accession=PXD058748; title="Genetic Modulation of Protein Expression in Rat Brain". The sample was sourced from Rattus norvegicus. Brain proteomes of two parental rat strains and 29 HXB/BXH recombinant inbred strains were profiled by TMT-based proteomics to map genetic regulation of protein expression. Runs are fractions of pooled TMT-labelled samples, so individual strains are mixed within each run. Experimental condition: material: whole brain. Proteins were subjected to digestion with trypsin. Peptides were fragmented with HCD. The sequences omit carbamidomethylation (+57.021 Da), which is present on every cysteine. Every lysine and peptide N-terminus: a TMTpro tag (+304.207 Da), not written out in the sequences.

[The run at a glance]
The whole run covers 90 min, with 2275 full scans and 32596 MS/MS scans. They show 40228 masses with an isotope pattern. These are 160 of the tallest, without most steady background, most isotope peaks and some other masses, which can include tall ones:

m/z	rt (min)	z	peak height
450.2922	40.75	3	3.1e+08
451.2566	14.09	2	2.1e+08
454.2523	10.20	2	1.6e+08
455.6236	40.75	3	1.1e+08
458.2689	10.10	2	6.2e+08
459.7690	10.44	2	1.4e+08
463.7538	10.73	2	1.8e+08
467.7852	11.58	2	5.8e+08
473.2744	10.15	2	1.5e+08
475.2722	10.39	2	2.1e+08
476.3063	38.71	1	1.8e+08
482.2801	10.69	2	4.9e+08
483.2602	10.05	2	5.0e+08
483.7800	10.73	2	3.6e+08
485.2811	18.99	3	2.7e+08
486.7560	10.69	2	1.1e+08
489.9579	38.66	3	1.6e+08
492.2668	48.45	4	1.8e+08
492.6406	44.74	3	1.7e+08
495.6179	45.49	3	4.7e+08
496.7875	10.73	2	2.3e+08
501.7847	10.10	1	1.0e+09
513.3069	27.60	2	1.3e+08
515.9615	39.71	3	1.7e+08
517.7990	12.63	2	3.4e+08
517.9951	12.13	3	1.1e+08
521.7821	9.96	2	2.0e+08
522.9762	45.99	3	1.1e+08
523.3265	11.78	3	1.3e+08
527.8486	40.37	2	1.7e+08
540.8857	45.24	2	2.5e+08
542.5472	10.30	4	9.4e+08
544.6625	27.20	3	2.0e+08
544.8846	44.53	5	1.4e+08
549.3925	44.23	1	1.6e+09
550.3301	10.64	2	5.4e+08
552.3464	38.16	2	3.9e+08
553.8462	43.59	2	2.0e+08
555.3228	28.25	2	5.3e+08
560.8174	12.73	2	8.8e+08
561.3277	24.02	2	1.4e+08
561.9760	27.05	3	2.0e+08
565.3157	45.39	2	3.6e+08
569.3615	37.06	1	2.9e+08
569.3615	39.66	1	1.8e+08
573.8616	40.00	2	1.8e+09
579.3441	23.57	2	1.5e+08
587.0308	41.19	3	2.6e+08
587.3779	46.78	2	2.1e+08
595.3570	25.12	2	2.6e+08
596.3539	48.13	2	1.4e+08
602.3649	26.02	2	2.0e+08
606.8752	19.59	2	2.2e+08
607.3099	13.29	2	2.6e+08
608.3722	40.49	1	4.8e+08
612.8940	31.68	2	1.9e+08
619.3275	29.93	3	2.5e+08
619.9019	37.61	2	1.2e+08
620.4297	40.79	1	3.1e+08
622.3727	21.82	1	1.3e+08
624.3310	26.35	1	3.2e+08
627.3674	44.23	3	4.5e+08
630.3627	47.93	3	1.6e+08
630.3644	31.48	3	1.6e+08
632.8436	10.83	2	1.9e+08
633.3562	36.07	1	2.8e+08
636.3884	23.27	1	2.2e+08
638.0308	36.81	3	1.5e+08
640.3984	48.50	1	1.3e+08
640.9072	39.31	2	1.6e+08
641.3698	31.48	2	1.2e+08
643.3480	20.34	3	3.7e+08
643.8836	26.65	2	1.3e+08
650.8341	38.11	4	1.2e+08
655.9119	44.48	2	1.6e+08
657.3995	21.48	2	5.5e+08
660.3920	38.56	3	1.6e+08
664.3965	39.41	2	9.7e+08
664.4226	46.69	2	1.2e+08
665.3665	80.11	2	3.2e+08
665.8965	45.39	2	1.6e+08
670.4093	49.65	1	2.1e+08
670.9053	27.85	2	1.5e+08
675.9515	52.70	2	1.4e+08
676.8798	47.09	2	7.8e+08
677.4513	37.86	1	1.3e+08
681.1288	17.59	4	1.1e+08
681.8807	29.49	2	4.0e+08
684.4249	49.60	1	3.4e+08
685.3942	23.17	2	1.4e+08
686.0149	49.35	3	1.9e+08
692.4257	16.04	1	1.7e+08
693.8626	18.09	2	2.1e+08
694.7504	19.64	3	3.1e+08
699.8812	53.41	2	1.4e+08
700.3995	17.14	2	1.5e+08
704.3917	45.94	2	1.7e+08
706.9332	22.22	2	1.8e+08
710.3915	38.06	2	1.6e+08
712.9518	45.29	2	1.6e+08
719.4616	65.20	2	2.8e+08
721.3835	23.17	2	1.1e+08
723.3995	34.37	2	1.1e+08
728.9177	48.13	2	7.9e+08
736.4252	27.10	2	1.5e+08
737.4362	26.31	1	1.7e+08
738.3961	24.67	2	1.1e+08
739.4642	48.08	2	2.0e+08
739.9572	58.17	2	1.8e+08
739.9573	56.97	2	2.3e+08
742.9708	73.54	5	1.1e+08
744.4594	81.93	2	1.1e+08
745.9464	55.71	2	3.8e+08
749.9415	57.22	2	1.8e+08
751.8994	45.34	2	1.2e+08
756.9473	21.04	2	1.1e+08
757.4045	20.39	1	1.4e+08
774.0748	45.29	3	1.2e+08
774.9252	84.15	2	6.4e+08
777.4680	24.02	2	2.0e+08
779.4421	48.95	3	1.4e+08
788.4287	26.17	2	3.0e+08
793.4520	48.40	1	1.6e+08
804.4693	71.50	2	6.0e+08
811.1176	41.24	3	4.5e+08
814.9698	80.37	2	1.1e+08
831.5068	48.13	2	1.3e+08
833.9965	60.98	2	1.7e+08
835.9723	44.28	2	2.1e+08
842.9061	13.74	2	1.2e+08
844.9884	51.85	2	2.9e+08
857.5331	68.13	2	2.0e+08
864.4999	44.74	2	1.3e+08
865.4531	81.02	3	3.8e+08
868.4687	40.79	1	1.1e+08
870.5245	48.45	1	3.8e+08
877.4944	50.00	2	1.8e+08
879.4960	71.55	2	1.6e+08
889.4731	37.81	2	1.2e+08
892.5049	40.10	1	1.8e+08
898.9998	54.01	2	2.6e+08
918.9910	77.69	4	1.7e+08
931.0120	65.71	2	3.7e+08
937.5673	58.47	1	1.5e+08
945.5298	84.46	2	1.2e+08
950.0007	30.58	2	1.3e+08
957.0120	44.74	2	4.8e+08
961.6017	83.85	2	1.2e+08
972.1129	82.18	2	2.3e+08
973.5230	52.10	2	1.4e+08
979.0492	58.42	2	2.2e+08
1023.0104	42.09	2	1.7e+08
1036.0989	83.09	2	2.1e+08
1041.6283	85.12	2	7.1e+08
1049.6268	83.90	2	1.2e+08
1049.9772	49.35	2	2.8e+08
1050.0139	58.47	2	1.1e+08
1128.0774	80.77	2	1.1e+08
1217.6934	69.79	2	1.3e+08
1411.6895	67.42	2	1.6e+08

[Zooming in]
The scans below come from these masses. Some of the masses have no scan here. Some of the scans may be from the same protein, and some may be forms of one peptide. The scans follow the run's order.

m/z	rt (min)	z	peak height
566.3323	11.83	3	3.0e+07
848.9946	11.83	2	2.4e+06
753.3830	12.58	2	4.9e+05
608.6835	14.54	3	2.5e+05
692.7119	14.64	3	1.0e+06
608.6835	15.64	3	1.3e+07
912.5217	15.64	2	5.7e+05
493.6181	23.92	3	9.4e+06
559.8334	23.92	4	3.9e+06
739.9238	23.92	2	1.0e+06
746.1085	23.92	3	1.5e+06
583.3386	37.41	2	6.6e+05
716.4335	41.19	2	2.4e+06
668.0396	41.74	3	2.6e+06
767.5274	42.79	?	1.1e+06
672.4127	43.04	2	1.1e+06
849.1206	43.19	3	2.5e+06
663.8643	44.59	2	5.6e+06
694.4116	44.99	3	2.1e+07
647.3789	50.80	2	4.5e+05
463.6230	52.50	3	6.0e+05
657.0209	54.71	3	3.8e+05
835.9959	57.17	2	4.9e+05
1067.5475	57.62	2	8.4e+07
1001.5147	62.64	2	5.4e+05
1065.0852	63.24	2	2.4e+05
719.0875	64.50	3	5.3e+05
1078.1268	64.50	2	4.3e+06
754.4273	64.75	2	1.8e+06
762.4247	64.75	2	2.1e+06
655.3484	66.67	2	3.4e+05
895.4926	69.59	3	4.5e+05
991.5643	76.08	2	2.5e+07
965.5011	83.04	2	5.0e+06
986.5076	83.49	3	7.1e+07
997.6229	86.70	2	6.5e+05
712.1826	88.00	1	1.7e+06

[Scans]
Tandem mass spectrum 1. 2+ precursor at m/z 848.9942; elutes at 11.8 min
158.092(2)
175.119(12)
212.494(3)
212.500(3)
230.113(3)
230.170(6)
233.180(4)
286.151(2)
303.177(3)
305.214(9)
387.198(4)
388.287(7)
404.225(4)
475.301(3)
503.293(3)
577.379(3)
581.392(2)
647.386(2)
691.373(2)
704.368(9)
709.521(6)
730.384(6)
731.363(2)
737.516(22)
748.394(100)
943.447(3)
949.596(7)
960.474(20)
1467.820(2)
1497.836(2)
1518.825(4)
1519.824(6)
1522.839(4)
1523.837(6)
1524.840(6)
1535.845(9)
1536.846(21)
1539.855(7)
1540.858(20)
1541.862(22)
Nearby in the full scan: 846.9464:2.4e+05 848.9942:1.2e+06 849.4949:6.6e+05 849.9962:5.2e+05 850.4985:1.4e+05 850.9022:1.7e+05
Candidate sequences:
1) KPDGSTVTQR [very high, 99%]
Source protein: Pyridoxal kinase (Pdxk, O35331)
What each peak is: 175.12 y1, 303.18 y2, 404.23 y3, 503.29 y4, 691.37 y6, 748.39 y7, 960.47 y9, 737.52 b1, 949.60 b3, 647.39 b7++, 158.09 y1-NH3, 286.15 y2-NH3, 387.20 y3-NH3, 730.38 y7-H2O, 731.36 y7-NH3, 943.45 y9-NH3, 709.52 a1, 230.11 TQ internal, 305.21 tag ion

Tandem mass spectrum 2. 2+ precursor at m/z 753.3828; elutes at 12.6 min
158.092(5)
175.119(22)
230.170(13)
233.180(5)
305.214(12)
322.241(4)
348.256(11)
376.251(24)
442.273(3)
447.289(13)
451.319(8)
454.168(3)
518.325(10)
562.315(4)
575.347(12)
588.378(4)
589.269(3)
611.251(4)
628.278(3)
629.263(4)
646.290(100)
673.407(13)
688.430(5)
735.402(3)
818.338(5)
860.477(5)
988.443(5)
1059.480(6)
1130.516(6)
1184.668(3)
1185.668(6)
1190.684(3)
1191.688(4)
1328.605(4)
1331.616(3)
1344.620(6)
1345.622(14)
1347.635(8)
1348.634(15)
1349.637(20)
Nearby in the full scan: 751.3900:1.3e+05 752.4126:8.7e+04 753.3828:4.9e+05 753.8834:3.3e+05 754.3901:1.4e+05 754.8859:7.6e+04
Candidate sequences:
1) AAAGLGDGGGGGGER [very high, 99%]
Source protein: RUN and FYVE domain-containing protein 1 (Rufy1, F1LR42)
What each peak is: 175.12 y1, 589.27 y7, 646.29 y8, 818.34 y10, 988.44 y12, 1059.48 y13, 1130.52 y14, 376.25 b1, 447.29 b2, 518.33 b3, 575.35 b4, 688.43 b5, 860.48 b7, 158.09 y1-NH3, 628.28 y8-H2O, 629.26 y8-NH3, 348.26 a1, 305.21 tag ion

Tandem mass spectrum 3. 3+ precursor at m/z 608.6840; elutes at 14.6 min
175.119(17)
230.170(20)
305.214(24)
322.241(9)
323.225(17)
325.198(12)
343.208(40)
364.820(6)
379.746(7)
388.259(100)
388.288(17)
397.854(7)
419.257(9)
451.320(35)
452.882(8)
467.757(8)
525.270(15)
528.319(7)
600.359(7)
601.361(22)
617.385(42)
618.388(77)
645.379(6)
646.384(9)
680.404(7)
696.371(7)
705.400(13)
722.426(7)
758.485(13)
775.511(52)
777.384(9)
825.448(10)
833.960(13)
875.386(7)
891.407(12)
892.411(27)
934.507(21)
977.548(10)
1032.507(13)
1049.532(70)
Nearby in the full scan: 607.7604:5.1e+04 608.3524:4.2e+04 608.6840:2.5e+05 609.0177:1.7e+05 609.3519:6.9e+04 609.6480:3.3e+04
Candidate sequences:
1) NFRPDDPARK [very high, 99%]
Source protein: Dynamin-1 (Dnm1, P21575)
What each peak is: 451.32 y1, 775.51 y4, 388.26 y4++, 419.26 b1, 722.43 b3, 934.51 b5, 467.76 b5++, 1049.53 b6, 525.27 b6++, 758.49 y4-NH3, 379.75 y4-NH3++, 705.40 b3-NH3, 1032.51 b6-NH3, 325.20 PAR internal, 305.21 tag ion

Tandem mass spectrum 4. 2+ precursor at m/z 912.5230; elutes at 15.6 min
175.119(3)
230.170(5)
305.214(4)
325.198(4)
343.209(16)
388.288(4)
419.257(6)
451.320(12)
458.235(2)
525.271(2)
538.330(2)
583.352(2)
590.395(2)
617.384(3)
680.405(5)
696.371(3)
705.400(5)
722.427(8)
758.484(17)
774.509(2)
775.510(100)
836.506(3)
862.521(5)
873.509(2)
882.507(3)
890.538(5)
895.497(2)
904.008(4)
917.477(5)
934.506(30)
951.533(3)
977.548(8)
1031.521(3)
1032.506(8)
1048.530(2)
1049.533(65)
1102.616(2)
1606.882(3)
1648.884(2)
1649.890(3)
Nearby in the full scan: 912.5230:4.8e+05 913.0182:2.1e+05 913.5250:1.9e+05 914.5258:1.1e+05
The same neutral mass as scan 3, at another charge. The peaks in common include scan 3's b1, b3, b5, b6, b6++, y1 and y4.
Candidate sequences:
1) NFRPDDPARK [very high, 99%]
Source protein: Dynamin-1 (Dnm1, P21575)
What each peak is: 451.32 y1, 775.51 y4, 890.54 y5, 1102.62 y7, 419.26 b1, 722.43 b3, 934.51 b5, 1049.53 b6, 525.27 b6++, 590.40 y2-NH3, 758.48 y4-NH3, 873.51 y5-NH3, 705.40 b3-NH3, 917.48 b5-NH3, 1031.52 b6-H2O, 1032.51 b6-NH3, 538.33 a2, 904.01 precursor-NH3++, 325.20 PAR internal, 305.21 tag ion

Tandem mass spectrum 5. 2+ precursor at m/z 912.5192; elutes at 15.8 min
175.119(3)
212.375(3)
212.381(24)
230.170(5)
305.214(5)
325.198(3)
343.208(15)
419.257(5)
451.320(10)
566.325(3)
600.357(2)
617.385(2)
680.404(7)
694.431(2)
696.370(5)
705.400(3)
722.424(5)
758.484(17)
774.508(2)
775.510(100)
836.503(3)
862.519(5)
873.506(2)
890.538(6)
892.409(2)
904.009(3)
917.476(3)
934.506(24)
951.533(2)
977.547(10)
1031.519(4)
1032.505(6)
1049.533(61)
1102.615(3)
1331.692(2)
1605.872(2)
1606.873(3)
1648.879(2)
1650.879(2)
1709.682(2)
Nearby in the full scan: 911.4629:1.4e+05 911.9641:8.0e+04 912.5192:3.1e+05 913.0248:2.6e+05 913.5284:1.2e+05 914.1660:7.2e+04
Same neutral mass as scan 3, in a different charge state. Shared peaks include that scan's b1, b3, b5, b6, y1 and y4.
Candidate sequences:
1) NFRPDDPARK [very high, 99%]
Source protein: Dynamin-1 (Dnm1, P21575)
What each peak is: 451.32 y1, 775.51 y4, 890.54 y5, 1102.62 y7, 419.26 b1, 566.33 b2, 722.42 b3, 934.51 b5, 1049.53 b6, 758.48 y4-NH3, 873.51 y5-NH3, 705.40 b3-NH3, 917.48 b5-NH3, 1031.52 b6-H2O, 1032.51 b6-NH3, 694.43 a3, 904.01 precursor-NH3++, 325.20 PAR internal, 305.21 tag ion

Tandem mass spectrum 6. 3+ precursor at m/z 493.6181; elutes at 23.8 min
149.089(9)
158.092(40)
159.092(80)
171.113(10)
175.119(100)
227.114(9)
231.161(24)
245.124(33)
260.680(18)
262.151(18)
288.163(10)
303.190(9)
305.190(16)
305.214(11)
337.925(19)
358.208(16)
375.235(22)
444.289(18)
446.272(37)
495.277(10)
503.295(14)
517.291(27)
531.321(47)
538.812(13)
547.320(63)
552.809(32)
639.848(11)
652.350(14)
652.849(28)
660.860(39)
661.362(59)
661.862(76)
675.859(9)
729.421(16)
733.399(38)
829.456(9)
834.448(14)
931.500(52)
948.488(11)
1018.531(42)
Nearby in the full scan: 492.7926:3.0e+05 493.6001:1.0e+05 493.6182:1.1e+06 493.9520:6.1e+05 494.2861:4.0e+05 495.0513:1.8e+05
Candidate sequences:
1) RSPTWTALSR [very high, 99%]
Source protein: Sodium/potassium-transporting ATPase subunit alpha-2 (Atp1a2, P06686)
What each peak is: 175.12 y1, 262.15 y2, 375.24 y3, 446.27 y4, 547.32 y5, 733.40 y6, 834.45 y7, 931.50 y8, 1018.53 y9, 231.16 b1++, 517.29 b6++, 552.81 b7++, 158.09 y1-NH3, 245.12 y2-NH3, 358.21 y3-NH3, 531.32 b2-NH3, 729.42 b4-NH3, 159.09 Imm-W, 305.21 tag ion

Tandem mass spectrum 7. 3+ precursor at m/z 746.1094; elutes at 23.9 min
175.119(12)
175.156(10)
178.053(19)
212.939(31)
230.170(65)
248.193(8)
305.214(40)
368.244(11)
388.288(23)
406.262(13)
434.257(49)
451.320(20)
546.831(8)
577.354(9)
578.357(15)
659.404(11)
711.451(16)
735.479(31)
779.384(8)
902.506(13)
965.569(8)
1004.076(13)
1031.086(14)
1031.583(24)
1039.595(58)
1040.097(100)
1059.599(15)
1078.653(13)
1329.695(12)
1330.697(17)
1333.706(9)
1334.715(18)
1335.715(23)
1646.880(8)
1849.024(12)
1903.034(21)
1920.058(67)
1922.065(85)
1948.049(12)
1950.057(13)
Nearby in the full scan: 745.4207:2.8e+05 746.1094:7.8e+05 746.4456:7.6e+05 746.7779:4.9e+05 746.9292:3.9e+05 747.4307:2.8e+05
Candidate sequences:
1) EKYEITEQRK [very high, 99%]
Source protein: Large ribosomal subunit protein eL6 (Rpl6, P21533)
What each peak is: 451.32 y1, 735.48 y3, 368.24 y3++, 965.57 y5, 1078.65 y6, 434.26 b1, 406.26 a1, 305.21 tag ion

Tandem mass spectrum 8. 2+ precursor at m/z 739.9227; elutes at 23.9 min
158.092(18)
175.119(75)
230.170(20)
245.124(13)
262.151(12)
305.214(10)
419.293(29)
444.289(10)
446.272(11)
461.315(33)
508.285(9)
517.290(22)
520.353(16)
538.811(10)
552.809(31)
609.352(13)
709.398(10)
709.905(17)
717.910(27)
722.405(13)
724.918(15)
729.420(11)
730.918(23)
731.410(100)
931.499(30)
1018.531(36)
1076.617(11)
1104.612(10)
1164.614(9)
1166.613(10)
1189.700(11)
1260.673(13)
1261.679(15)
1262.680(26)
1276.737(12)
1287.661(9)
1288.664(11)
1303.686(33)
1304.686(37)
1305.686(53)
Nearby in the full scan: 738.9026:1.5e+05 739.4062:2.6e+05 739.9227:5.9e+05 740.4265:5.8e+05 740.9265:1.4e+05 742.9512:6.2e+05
Same neutral mass as scan 6, in a different charge state and at about the same time. Shared peaks include that scan's b6++, b7++, y1, y2, y4, y8 and y9.
Candidate sequences:
1) RSPTWTALSR [very high, 99%]
Source protein: Sodium/potassium-transporting ATPase subunit alpha-2 (Atp1a2, P06686)
What each peak is: 175.12 y1, 262.15 y2, 446.27 y4, 931.50 y8, 1018.53 y9, 461.32 b1, 517.29 b6++, 1104.61 b7, 552.81 b7++, 609.35 b8++, 158.09 y1-NH3, 245.12 y2-NH3, 729.42 b4-NH3, 508.29 b6-H2O++, 520.35 a2, 1076.62 a7, 730.92 precursor-H2O++, 731.41 precursor-NH3++, 305.21 tag ion

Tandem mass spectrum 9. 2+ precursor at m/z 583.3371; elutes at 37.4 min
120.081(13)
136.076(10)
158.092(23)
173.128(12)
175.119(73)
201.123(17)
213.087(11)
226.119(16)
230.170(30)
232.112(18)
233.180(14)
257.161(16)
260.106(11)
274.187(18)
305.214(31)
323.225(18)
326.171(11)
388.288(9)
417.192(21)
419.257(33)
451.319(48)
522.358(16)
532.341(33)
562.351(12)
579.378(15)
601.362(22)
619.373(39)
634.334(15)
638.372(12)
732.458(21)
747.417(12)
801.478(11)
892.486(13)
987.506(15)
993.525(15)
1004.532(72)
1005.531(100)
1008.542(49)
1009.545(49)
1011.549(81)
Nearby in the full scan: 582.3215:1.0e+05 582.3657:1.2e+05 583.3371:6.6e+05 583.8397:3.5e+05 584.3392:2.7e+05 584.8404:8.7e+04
Candidate sequences:
1) NISLCVR [very high, 99%]
Source protein: ATP-binding cassette, subfamily A (ABC1), member 8a (Abca8a, D3ZCF8)
What each peak is: 175.12 y1, 274.19 y2, 634.33 y5, 747.42 y6, 419.26 b1, 532.34 b2, 619.37 b3, 732.46 b4, 892.49 b5, 158.09 y1-NH3, 257.16 y2-NH3, 417.19 y3-NH3, 601.36 b3-H2O, 305.21 tag ion

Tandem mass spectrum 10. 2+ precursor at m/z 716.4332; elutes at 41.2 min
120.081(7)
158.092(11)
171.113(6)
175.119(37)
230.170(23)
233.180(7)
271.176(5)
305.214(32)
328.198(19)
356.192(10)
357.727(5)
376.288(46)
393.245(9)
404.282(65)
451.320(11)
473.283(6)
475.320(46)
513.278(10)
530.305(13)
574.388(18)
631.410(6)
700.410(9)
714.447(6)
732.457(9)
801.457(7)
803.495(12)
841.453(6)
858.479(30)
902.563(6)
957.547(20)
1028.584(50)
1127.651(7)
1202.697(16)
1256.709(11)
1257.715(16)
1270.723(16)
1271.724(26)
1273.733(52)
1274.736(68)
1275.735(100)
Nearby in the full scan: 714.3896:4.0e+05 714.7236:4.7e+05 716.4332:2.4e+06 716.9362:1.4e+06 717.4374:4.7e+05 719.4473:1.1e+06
Candidate sequences:
1) VAVGTAVGGAGLR [very high, 99%]
Source protein: Synaptotagmin-5 (Syt5, P47861)
What each peak is: 175.12 y1, 473.28 y5, 530.31 y6, 700.41 y8, 801.46 y9, 858.48 y10, 957.55 y11, 1028.58 y12, 404.28 b1, 475.32 b2, 574.39 b3, 631.41 b4, 732.46 b5, 803.50 b6, 902.56 b7, 158.09 y1-NH3, 271.18 y2-NH3, 328.20 y3-NH3, 513.28 y6-NH3, 841.45 y10-NH3, 714.45 b5-H2O, 376.29 a1, 171.11 AV internal, 305.21 tag ion

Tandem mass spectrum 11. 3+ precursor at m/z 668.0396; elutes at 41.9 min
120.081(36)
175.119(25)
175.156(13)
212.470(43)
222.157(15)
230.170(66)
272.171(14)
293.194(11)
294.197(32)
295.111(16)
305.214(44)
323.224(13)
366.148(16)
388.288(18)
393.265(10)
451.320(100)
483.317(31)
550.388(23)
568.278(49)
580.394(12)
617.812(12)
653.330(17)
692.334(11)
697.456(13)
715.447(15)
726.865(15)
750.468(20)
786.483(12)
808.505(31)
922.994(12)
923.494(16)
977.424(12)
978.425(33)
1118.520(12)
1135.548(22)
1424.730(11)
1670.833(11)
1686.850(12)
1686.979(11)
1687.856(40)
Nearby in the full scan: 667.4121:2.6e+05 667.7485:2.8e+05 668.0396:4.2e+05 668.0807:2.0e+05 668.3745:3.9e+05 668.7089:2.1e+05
Candidate sequences:
1) CLRDGGGDVAFVK [high, 90%]
Source protein: Serotransferrin (Tf, P12346)
What each peak is: 451.32 y1, 550.39 y2, 697.46 y3, 1135.55 b8, 568.28 b8++, 617.81 b9++, 653.33 b10++, 726.87 b11++, 1118.52 b8-NH3, 120.08 Imm-F, 305.21 tag ion

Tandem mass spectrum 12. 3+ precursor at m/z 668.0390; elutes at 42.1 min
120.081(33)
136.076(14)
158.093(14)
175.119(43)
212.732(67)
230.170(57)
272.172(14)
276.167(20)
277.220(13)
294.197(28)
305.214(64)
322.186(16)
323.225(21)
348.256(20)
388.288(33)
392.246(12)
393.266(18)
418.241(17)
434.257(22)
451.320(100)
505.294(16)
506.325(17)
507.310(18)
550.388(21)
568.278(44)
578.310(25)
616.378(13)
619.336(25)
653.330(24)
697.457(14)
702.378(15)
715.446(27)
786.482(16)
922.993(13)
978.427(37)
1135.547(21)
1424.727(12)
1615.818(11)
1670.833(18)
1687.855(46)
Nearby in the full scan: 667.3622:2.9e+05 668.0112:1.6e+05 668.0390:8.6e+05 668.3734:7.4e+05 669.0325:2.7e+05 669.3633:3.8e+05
The same precursor as scan 11 and at about the same time. The peaks in common include scan 11's b8, b8++, b10++, y1, y2 and y3.
Candidate sequences:
1) CLRDGGGDVAFVK [high, 90%]
Source protein: Serotransferrin (Tf, P12346)
What each peak is: 451.32 y1, 550.39 y2, 697.46 y3, 1135.55 b8, 568.28 b8++, 653.33 b10++, 120.08 Imm-F, 305.21 tag ion

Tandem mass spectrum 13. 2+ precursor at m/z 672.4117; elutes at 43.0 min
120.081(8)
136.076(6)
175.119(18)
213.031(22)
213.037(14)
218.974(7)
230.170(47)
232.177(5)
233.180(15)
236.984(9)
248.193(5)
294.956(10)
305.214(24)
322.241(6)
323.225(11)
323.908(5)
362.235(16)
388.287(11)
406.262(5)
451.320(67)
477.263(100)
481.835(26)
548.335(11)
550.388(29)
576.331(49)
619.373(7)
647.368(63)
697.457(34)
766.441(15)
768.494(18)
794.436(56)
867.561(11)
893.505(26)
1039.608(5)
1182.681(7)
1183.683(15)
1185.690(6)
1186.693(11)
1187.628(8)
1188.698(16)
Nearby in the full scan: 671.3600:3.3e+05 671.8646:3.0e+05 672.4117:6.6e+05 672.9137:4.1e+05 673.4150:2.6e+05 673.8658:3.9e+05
Relative to scan 12, the neutral mass is about 658.29 Da lighter. Shared peaks include scan 12's y1, y2 and y3. Moved by the same mass: scan 12's b8 to 477.26 (b2 here).
Candidate sequences:
1) GDVAFVK [very high, 99%]
Source protein: Serotransferrin (Tf, P12346)
What each peak is: 451.32 y1, 550.39 y2, 697.46 y3, 768.49 y4, 867.56 y5, 362.24 b1, 477.26 b2, 576.33 b3, 647.37 b4, 794.44 b5, 893.51 b6, 548.34 a3, 619.37 a4, 766.44 a5, 120.08 Imm-F, 305.21 tag ion

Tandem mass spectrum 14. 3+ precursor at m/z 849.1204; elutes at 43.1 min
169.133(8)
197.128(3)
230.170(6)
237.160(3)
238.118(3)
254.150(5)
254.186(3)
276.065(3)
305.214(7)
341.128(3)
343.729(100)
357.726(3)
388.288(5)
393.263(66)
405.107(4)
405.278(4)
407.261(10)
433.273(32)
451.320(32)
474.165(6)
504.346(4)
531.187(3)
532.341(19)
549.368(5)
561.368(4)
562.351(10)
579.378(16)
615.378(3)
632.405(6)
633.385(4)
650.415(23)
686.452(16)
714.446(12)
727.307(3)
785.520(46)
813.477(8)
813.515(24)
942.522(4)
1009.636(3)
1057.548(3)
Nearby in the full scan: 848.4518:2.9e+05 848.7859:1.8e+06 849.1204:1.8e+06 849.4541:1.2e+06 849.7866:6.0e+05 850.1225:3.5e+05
Candidate sequences:
1) QVM[Oxidation]VVPVGPTCDEYAQK [high, 90%]
Source protein: threonine--tRNA ligase (Tars1, A0A0G2K9V6)
What each peak is: 451.32 y1, 579.38 y2, 650.42 y3, 813.48 y4, 942.52 y5, 1057.55 y6, 433.27 b1, 532.34 b2, 561.37 y2-H2O, 562.35 y2-NH3, 632.41 y3-H2O, 633.39 y3-NH3, 615.38 b3-CH4SO, 714.45 b4-CH4SO, 813.52 b5-CH4SO, 1009.64 b7-CH4SO, 405.28 a1, 504.35 a2, 254.15 PVG internal, 405.11 CDE internal, 474.17 PTCD internal, 305.21 tag ion

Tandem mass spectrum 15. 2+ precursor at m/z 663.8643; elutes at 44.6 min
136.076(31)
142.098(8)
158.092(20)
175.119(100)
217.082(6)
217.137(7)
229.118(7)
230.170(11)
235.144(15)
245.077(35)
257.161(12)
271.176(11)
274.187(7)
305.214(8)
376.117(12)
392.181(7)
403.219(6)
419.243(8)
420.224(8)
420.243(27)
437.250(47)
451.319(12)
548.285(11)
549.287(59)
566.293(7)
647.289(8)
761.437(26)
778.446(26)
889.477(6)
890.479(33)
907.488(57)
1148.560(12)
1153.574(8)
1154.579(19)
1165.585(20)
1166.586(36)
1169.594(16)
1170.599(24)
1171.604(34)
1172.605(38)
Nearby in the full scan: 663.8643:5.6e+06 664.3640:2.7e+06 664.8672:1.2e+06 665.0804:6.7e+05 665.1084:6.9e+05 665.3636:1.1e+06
Candidate sequences:
1) DELVEYVR [very high, 99%]
Source protein: Coiled-coil domain-containing protein 91 (Ccdc91, Q6AY97)
What each peak is: 175.12 y1, 274.19 y2, 437.25 y3, 566.29 y4, 778.45 y6, 907.49 y7, 420.24 b1, 549.29 b2, 761.44 b4, 890.48 b5, 158.09 y1-NH3, 257.16 y2-NH3, 419.24 y3-H2O, 420.22 y3-NH3, 548.29 y4-H2O, 889.48 y7-H2O, 229.12 VE internal, 392.18 VEY internal, 136.08 Imm-Y, 305.21 tag ion

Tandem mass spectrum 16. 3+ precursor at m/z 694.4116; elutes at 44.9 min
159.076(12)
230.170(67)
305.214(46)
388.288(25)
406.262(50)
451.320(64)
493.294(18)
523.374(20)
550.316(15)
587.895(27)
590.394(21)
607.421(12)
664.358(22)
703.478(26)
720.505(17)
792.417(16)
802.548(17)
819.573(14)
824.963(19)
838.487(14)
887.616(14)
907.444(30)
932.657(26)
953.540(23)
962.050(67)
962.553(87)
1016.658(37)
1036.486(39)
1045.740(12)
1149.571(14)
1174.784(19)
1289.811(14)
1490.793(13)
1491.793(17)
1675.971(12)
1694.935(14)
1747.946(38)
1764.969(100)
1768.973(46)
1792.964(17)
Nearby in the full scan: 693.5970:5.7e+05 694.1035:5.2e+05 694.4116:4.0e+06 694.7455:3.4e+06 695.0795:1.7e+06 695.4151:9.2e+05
Candidate sequences:
1) TSGNQDEILVIRK [very high, 99%]
Source protein: Dynamin-1 (Dnm1, P21575)
What each peak is: 451.32 y1, 607.42 y2, 720.51 y3, 819.57 y4, 932.66 y5, 1045.74 y6, 523.37 y6++, 1174.78 y7, 587.90 y7++, 1289.81 y8, 1675.97 y12, 838.49 y12++, 406.26 b1, 493.29 b2, 550.32 b3, 664.36 b4, 792.42 b5, 907.44 b6, 1036.49 b7, 1149.57 b8, 590.39 y2-NH3, 703.48 y3-NH3, 802.55 y4-NH3, 305.21 tag ion

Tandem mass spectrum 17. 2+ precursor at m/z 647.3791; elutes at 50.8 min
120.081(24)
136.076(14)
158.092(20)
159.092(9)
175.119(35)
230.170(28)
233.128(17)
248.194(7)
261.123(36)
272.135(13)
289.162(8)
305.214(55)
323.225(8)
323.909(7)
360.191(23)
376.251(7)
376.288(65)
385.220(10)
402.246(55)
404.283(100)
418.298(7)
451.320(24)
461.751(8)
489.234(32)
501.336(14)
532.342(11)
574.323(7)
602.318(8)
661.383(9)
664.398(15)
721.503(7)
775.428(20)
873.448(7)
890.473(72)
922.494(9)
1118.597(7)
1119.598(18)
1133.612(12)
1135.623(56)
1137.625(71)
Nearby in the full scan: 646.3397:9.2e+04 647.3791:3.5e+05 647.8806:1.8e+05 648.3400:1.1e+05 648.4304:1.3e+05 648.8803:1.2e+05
Candidate sequences:
1) VPYVELGGR [very high, 99%]
Source protein: Synaptotagmin-5 (Syt5, P47861)
What each peak is: 175.12 y1, 289.16 y3, 402.25 y4, 890.47 y8, 404.28 b1, 501.34 b2, 664.40 b3, 158.09 y1-NH3, 272.14 y3-NH3, 385.22 y4-NH3, 873.45 y8-NH3, 376.29 a1, 233.13 PY-CO internal, 261.12 PY internal, 360.19 PYV internal, 489.23 PYVE internal, 602.32 PYVEL internal, 136.08 Imm-Y, 305.21 tag ion

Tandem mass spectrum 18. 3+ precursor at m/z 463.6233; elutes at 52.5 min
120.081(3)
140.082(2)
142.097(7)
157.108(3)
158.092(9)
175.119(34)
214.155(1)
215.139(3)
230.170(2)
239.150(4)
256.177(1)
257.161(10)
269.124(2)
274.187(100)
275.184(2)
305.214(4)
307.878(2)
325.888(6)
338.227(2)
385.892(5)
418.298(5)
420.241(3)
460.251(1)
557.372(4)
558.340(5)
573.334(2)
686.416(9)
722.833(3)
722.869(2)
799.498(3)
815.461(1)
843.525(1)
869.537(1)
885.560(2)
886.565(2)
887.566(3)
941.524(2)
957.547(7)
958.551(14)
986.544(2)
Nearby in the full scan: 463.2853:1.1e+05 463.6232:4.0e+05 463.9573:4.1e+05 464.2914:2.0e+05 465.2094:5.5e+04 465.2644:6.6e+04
Candidate sequences:
1) LREIIADVR [very high, 99%]
Source protein: Kinase D-interacting substrate of 220 kDa (Kidins220, Q9EQG6)
What each peak is: 175.12 y1, 274.19 y2, 460.25 y4, 573.33 y5, 686.42 y6, 815.46 y7, 418.30 b1, 558.34 b7++, 157.11 y1-H2O, 158.09 y1-NH3, 256.18 y2-H2O, 257.16 y2-NH3, 557.37 b2-NH3, 799.50 b4-NH3, 305.21 tag ion

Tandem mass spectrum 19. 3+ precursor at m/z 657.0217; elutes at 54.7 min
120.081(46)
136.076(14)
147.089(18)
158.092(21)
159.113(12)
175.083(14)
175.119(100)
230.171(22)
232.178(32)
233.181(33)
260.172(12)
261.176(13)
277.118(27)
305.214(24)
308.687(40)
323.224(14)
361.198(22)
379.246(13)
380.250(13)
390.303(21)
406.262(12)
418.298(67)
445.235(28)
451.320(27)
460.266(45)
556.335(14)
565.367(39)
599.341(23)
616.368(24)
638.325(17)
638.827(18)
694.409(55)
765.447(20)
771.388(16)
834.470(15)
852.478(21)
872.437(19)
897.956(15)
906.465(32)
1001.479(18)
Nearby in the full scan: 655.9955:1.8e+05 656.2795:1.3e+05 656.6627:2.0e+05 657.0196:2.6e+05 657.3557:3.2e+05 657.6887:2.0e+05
Candidate sequences:
1) LFEASVETGDRVWR [very high, 99%]
Source protein: Cytosol aminopeptidase (Lap3, Q68FS4)
What each peak is: 175.12 y1, 361.20 y2, 460.27 y3, 616.37 y4, 308.69 y4++, 445.24 y7++, 638.33 y11++, 418.30 b1, 565.37 b2, 694.41 b3, 765.45 b4, 852.48 b5, 158.09 y1-NH3, 599.34 y4-NH3, 771.39 y6-NH3, 872.44 y7-NH3, 1001.48 y8-NH3, 834.47 b5-H2O, 390.30 a1, 277.12 FE internal, 120.08 Imm-F, 305.21 tag ion, 638.83 y11++ isotope

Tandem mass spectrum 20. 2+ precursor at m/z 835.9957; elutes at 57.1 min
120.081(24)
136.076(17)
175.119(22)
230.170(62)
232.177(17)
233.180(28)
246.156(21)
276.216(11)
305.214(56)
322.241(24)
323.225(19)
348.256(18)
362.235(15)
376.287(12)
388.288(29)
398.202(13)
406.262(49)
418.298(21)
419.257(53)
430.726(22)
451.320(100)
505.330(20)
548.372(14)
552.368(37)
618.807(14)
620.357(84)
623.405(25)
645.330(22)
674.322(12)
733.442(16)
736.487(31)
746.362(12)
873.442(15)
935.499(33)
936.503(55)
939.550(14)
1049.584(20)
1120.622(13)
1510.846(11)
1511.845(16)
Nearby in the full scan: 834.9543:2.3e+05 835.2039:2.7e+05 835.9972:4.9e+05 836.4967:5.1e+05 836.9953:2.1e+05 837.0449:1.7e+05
Candidate sequences:
1) TVDISDLATK [very high, 99%]
Source protein: [histone H3]-lysine(36) N-trimethyltransferase (Setd2, A0A8I6AUV5)
What each peak is: 451.32 y1, 552.37 y2, 623.41 y3, 736.49 y4, 406.26 b1, 505.33 b2, 620.36 b3, 733.44 b4, 935.50 b6, 305.21 tag ion

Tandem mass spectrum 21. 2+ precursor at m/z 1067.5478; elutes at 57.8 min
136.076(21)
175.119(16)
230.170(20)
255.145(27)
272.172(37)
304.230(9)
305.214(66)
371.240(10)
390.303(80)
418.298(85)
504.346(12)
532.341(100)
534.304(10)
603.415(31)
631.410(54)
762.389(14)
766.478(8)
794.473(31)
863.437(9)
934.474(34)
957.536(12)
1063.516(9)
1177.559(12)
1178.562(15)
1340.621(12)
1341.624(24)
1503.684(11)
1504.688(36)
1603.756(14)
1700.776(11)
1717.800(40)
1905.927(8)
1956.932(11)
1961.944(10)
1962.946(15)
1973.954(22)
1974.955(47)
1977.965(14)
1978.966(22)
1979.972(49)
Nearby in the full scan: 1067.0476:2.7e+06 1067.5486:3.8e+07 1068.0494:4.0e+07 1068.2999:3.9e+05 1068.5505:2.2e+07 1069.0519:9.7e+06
Candidate sequences:
1) INVYYNEATGGNYVPR [very high, 99%]
Source protein: a variant or close relative of Tubulin beta-5 chain (Tubb5, P69897)
What each peak is: 175.12 y1, 272.17 y2, 371.24 y3, 534.30 y4, 762.39 y7, 863.44 y8, 934.47 y9, 1063.52 y10, 1177.56 y11, 1340.62 y12, 1503.68 y13, 418.30 b1, 532.34 b2, 631.41 b3, 794.47 b4, 957.54 b5, 255.15 y2-NH3, 390.30 a1, 504.35 a2, 603.42 a3, 766.48 a4, 136.08 Imm-Y, 305.21 tag ion, 1178.56 y11 isotope

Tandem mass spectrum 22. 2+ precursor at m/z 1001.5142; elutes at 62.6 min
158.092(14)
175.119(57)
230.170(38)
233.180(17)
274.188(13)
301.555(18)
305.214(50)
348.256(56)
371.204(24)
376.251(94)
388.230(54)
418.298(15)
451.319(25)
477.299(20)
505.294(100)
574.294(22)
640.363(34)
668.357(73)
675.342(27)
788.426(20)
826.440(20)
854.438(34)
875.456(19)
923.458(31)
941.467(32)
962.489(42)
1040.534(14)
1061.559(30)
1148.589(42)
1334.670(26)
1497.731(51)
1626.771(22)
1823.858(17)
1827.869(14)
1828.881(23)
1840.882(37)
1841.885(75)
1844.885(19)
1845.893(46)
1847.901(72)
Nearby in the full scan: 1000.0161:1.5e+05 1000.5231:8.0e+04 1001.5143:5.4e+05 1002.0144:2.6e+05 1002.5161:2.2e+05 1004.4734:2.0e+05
Candidate sequences:
1) AEYWSVSSLTGENVR [very high, 99%]
Source protein: Ras-related protein Rab-34 (Rab34, Q5U1Y1)
What each peak is: 175.12 y1, 274.19 y2, 388.23 y3, 574.29 y5, 675.34 y6, 788.43 y7, 875.46 y8, 962.49 y9, 1061.56 y10, 1148.59 y11, 1334.67 y12, 1497.73 y13, 1626.77 y14, 376.25 b1, 505.29 b2, 668.36 b3, 854.44 b4, 941.47 b5, 1040.53 b6, 158.09 y1-NH3, 371.20 y3-NH3, 923.46 b5-H2O, 348.26 a1, 477.30 a2, 640.36 a3, 826.44 a4, 305.21 tag ion

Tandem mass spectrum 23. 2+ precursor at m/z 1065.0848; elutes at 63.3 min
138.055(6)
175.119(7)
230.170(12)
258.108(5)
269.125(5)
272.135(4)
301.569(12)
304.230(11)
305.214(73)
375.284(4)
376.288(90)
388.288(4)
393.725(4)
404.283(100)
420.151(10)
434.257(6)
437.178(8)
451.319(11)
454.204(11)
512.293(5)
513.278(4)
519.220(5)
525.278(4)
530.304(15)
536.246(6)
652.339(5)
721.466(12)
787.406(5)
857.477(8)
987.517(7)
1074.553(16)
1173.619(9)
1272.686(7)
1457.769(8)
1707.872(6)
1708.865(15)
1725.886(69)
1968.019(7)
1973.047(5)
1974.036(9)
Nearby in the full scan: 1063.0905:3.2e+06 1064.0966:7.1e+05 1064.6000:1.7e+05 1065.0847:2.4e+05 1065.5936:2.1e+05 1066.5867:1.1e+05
Candidate sequences:
1) VPGNNAVVSSLQEQLNR [very high, 99%]
Source protein: Rho GTPase activating protein 23 (Arhgap23, F1M2D4)
What each peak is: 175.12 y1, 530.30 y4, 787.41 y6, 987.52 y8, 1074.55 y9, 1173.62 y10, 1272.69 y11, 1457.77 y13, 1725.89 y16, 404.28 b1, 857.48 b6, 272.14 y2-NH3, 512.29 y4-H2O, 513.28 y4-NH3, 1707.87 y16-H2O, 1708.87 y16-NH3, 376.29 a1, 258.11 QE internal, 269.13 PGN internal, 454.20 PGNNA internal, 305.21 tag ion

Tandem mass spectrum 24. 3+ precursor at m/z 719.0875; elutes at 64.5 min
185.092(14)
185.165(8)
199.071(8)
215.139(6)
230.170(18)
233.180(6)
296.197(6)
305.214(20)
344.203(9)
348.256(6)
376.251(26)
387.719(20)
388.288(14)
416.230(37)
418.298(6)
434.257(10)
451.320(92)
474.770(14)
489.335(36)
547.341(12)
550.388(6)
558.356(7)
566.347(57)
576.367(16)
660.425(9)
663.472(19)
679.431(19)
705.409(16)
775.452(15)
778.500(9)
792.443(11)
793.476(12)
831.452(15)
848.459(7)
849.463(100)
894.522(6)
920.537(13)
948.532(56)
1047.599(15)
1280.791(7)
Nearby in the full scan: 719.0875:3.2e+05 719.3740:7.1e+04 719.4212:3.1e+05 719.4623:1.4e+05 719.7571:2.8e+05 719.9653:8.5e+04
Candidate sequences:
1) AISESGVVLTTNLDK [very high, 99%]
Source protein: Carboxylesterase 1C (Ces1c, P10959)
What each peak is: 451.32 y1, 566.35 y2, 679.43 y3, 793.48 y4, 894.52 y5, 376.25 b1, 489.34 b2, 576.37 b3, 705.41 b4, 792.44 b5, 849.46 b6, 948.53 b7, 1047.60 b8, 558.36 b3-H2O, 831.45 b6-H2O, 348.26 a1, 920.54 a7, 215.14 LT internal, 305.21 tag ion

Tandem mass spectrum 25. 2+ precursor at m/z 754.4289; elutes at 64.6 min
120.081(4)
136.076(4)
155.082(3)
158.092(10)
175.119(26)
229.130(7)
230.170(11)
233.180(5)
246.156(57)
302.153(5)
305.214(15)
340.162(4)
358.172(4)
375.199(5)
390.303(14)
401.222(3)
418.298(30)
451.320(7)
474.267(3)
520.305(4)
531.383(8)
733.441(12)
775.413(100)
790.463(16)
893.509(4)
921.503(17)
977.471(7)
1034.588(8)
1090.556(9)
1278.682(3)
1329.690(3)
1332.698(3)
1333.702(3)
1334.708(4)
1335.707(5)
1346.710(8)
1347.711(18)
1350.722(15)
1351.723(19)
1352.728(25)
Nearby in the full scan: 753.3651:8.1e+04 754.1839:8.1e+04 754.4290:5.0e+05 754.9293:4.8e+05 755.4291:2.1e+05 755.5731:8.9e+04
Candidate sequences:
1) LLSDGMLVEAR [very high, 99%]
Source protein: Histone deacetylase 11 (Hdac11, A0ABK0KYX2)
What each peak is: 175.12 y1, 246.16 y2, 375.20 y3, 474.27 y4, 775.41 y7, 977.47 y9, 1090.56 y10, 418.30 b1, 531.38 b2, 733.44 b4, 790.46 b5, 921.50 b6, 1034.59 b7, 158.09 y1-NH3, 229.13 y2-NH3, 358.17 y3-NH3, 390.30 a1, 893.51 a6, 302.15 GML internal, 401.22 GMLV internal, 305.21 tag ion

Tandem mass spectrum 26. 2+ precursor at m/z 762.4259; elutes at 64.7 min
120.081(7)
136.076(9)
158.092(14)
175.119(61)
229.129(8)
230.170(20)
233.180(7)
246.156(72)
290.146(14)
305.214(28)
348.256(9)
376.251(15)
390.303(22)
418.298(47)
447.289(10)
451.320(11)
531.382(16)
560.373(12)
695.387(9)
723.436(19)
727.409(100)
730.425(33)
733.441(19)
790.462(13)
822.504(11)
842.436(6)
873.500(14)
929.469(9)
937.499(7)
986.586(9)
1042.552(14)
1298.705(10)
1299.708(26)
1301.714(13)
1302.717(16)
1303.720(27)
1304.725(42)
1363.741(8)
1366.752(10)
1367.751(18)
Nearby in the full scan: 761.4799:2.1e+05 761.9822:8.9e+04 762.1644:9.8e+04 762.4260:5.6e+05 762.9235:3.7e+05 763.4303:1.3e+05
Compared with scan 25, this peptide measures about 15.99 Da heavier. Recurring here: scan 25's b1, b2, b4, b5, y1 and y2. Shifted by that mass: scan 25's b6 to 937.50.
Candidate sequences:
1) LLSDGM[Oxidation]LVEAR [very high, 99%]
Source protein: Histone deacetylase 11 (Hdac11, A0ABK0KYX2)
What each peak is: 175.12 y1, 246.16 y2, 418.30 b1, 531.38 b2, 733.44 b4, 790.46 b5, 937.50 b6, 158.09 y1-NH3, 229.13 y2-NH3, 727.41 y7-CH4SO, 842.44 y8-CH4SO, 929.47 y9-CH4SO, 1042.55 y10-CH4SO, 873.50 b6-CH4SO, 986.59 b7-CH4SO, 390.30 a1, 730.43 precursor-CH4SO++, 305.21 tag ion

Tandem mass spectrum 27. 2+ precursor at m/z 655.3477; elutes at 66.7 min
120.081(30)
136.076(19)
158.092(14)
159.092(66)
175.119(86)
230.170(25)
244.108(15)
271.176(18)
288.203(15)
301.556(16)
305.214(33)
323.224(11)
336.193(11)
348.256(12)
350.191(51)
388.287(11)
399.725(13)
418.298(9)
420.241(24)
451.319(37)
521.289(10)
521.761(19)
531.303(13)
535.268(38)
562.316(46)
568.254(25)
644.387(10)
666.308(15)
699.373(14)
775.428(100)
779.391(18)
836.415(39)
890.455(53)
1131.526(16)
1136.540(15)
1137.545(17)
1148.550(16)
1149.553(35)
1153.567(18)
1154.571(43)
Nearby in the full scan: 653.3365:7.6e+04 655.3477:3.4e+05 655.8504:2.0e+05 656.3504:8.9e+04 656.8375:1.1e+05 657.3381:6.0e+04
Candidate sequences:
1) DDMLGWIR [very high, 99%]
Source protein: Rho GTPase activating protein 23 (Arhgap23, F1M2D4)
What each peak is: 175.12 y1, 288.20 y2, 531.30 y4, 644.39 y5, 775.43 y6, 890.46 y7, 420.24 b1, 535.27 b2, 666.31 b3, 779.39 b4, 836.42 b5, 158.09 y1-NH3, 271.18 y2-NH3, 244.11 GW internal, 159.09 Imm-W, 305.21 tag ion

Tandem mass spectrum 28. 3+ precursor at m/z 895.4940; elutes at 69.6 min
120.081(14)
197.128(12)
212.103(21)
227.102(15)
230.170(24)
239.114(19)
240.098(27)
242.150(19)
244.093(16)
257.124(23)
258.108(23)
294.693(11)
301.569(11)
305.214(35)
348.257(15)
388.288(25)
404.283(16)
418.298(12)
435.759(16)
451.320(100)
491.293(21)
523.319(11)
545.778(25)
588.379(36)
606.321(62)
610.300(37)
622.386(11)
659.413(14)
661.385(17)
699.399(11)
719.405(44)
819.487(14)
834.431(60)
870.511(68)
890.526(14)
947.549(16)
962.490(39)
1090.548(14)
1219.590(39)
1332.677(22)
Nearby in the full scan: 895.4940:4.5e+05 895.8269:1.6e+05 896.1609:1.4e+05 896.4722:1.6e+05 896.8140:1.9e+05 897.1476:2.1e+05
Candidate sequences:
1) WDLDQQELIQQIPNAHK [very high, 99%]
Source protein: Kinesin-like protein KIF21B (Kif21b, F1M5N7)
What each peak is: 451.32 y1, 588.38 y2, 294.69 y2++, 659.41 y3, 870.51 y5, 435.76 y5++, 491.29 b1, 606.32 b2, 719.41 b3, 834.43 b4, 962.49 b5, 1090.55 b6, 1219.59 b7, 1332.68 b8, 212.10 PN internal, 240.10 QE-H2O internal, 242.15 IQ internal, 244.09 DQ internal, 257.12 QQ internal, 258.11 QE internal, 305.21 tag ion

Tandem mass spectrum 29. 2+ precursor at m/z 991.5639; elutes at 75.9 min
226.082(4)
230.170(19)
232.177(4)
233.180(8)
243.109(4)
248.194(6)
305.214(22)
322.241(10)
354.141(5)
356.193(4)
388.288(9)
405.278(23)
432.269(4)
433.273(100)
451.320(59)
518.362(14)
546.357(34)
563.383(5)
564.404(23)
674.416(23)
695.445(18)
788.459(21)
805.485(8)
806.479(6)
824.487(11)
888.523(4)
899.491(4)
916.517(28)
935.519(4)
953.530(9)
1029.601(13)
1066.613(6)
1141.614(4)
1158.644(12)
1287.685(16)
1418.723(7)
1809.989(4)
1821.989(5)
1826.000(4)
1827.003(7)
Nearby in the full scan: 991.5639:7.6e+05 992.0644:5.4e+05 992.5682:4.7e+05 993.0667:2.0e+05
Candidate sequences:
1) QIQNQLEEMLK [very high, 99%]
Source protein: BAR/IMD domain-containing adapter protein 2 (Baiap2, Q6GMN2)
What each peak is: 451.32 y1, 564.40 y2, 695.45 y3, 824.49 y4, 953.53 y5, 1066.61 y6, 433.27 b1, 546.36 b2, 674.42 b3, 788.46 b4, 916.52 b5, 1029.60 b6, 1158.64 b7, 1287.69 b8, 1418.72 b9, 806.48 y4-H2O, 935.52 y5-H2O, 899.49 b5-NH3, 1141.61 b7-NH3, 405.28 a1, 518.36 a2, 888.52 a5, 243.11 QN internal, 356.19 IQN internal, 305.21 tag ion

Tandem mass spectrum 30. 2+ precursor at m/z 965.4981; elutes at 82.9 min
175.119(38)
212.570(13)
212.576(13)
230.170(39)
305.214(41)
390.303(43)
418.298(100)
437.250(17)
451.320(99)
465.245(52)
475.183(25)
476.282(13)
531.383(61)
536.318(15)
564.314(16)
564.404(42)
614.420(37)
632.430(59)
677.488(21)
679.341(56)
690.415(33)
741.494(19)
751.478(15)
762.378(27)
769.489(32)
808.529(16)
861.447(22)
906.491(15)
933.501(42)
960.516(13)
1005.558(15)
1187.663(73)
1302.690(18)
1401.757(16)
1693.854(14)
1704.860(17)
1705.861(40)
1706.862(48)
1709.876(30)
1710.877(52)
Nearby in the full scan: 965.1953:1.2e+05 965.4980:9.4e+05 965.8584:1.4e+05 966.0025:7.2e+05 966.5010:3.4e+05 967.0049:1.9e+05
Candidate sequences:
1) CVDM[Oxidation]VVSELTSTIR [very high, 99%]
Source protein: Dynamin-1 (Dnm1, P21575)
What each peak is: 175.12 y1, 476.28 y4, 690.42 y6, 906.49 y8, 1005.56 y9, 465.25 b1, 564.31 b2, 679.34 b3, 1187.66 y11-CH4SO, 1302.69 y12-CH4SO, 1401.76 y13-CH4SO, 762.38 b4-CH4SO, 861.45 b5-CH4SO, 960.52 b6-CH4SO, 437.25 a1, 536.32 a2, 933.50 precursor-CH4SO++, 305.21 tag ion

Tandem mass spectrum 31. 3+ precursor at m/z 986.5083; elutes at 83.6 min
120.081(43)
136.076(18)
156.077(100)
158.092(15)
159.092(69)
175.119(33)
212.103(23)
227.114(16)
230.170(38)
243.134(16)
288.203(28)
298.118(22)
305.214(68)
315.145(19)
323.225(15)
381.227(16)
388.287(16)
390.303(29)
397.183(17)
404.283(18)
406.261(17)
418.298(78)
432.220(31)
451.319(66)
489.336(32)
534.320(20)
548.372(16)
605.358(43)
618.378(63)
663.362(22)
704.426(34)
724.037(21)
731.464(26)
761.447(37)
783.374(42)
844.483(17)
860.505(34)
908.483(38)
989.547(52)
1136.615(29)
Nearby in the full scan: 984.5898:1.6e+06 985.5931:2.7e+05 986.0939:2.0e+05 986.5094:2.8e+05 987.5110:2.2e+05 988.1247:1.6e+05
Candidate sequences:
1) TQAVGM[Oxidation]WQVLLEDGVLNHVDQER [high, 90%]
Source protein: Rap guanine nucleotide exchange factor 4 (Rapgef4, D3KR63)
What each peak is: 175.12 y1, 432.22 y3, 783.37 y6, 406.26 b1, 534.32 b2, 605.36 b3, 704.43 b4, 761.45 b5, 908.48 b6, 158.09 y1-NH3, 315.15 y5-NH3++, 844.48 b6-CH4SO, 159.09 Imm-W, 305.21 tag ion

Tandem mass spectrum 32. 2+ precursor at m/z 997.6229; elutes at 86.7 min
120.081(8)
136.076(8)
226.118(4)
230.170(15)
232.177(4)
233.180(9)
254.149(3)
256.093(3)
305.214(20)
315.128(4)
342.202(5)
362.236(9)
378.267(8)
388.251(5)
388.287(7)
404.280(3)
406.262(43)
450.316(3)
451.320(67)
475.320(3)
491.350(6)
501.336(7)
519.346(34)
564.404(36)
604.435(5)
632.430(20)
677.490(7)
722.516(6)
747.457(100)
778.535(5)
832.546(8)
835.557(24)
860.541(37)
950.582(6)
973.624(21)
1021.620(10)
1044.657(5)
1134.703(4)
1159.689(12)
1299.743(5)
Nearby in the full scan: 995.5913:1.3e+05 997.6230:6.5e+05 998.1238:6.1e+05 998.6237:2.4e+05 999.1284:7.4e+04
Candidate sequences:
1) TLLDILADGTILK [very high, 99%]
Source protein: Exonuclease 3'-5' domain-containing protein 2 (Exd2, B2GUW4)
What each peak is: 451.32 y1, 564.40 y2, 677.49 y3, 778.54 y4, 835.56 y5, 950.58 y6, 1021.62 y7, 1134.70 y8, 406.26 b1, 519.35 b2, 632.43 b3, 747.46 b4, 860.54 b5, 973.62 b6, 1044.66 b7, 1159.69 b8, 501.34 b2-H2O, 1299.74 b10-H2O, 378.27 a1, 491.35 a2, 604.44 a3, 832.55 a5, 342.20 LLD internal, 305.21 tag ion

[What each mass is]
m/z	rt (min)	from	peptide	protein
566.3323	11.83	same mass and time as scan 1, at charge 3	KPDGSTVTQR	Pdxk
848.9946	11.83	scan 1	KPDGSTVTQR	Pdxk
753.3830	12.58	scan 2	AAAGLGDGGGGGGER	Rufy1
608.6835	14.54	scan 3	NFRPDDPARK	Dnm1
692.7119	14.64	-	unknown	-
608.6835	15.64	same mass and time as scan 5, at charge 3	NFRPDDPARK	Dnm1
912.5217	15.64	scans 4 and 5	NFRPDDPARK	Dnm1
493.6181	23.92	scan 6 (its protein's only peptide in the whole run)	RSPTWTALSR	Atp1a2 (rests on one peptide)
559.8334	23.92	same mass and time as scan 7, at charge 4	EKYEITEQRK	Rpl6
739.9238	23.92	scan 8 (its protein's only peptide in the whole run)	RSPTWTALSR	Atp1a2 (rests on one peptide)
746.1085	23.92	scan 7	EKYEITEQRK	Rpl6
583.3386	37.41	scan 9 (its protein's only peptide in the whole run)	NISLCVR	Abca8a (rests on one peptide)
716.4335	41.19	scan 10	VAVGTAVGGAGLR	Syt5
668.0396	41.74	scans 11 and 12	CLRDGGGDVAFVK	Tf
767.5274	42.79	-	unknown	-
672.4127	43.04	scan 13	GDVAFVK	Tf
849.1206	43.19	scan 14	QVM[Oxidation]VVPVGPTCDEYAQK	Tars1
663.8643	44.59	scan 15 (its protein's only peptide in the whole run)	DELVEYVR	Ccdc91 (rests on one peptide)
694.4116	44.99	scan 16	TSGNQDEILVIRK	Dnm1
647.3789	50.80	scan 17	VPYVELGGR	Syt5
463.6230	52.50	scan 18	LREIIADVR	Kidins220
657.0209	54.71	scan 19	LFEASVETGDRVWR	Lap3
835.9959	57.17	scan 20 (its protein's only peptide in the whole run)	TVDISDLATK	Setd2 (rests on one peptide)
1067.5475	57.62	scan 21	INVYYNEATGGNYVPR	a variant or close relative of Tubb5
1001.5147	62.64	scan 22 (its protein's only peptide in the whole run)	AEYWSVSSLTGENVR	Rab34 (rests on one peptide)
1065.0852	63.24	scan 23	VPGNNAVVSSLQEQLNR	Arhgap23
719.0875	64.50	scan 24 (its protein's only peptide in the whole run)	AISESGVVLTTNLDK	Ces1c (rests on one peptide)
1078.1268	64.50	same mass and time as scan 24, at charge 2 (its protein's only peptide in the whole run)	AISESGVVLTTNLDK	Ces1c (rests on one peptide)
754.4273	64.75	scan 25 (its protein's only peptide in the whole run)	LLSDGMLVEAR	Hdac11 (rests on one peptide)
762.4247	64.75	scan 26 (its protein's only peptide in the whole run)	LLSDGM[Oxidation]LVEAR	Hdac11 (rests on one peptide)
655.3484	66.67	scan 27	DDMLGWIR	Arhgap23
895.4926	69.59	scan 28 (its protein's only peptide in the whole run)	WDLDQQELIQQIPNAHK	Kif21b (rests on one peptide)
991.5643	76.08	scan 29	QIQNQLEEMLK	Baiap2
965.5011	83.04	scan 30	CVDM[Oxidation]VVSELTSTIR	Dnm1
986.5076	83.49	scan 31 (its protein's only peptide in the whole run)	TQAVGM[Oxidation]WQVLLEDGVLNHVDQER	Rapgef4 (rests on one peptide)
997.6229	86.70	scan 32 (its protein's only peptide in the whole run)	TLLDILADGTILK	Exd2 (rests on one peptide)
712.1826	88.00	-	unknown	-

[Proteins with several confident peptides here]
- Scans 3, 4, 5, 16 and 30: 3 peptides of Dynamin-1 (Dnm1, P21575). These scans cover residues 316-325, 427-440 and 511-523 of its 864 residues.
- Scans 10 and 17: 2 peptides of Synaptotagmin-5 (Syt5, P47861). These scans cover residues 181-189 and 343-355 of its 386 residues.
- Scans 11, 12 and 13: 2 peptides of Serotransferrin (Tf, P12346). These scans cover residues 213-225 of its 698 residues.
- Scans 23 and 27: 2 peptides of Rho GTPase activating protein 23 (Arhgap23, F1M2D4). These scans cover residues 821-828 and 970-986 of its 1505 residues.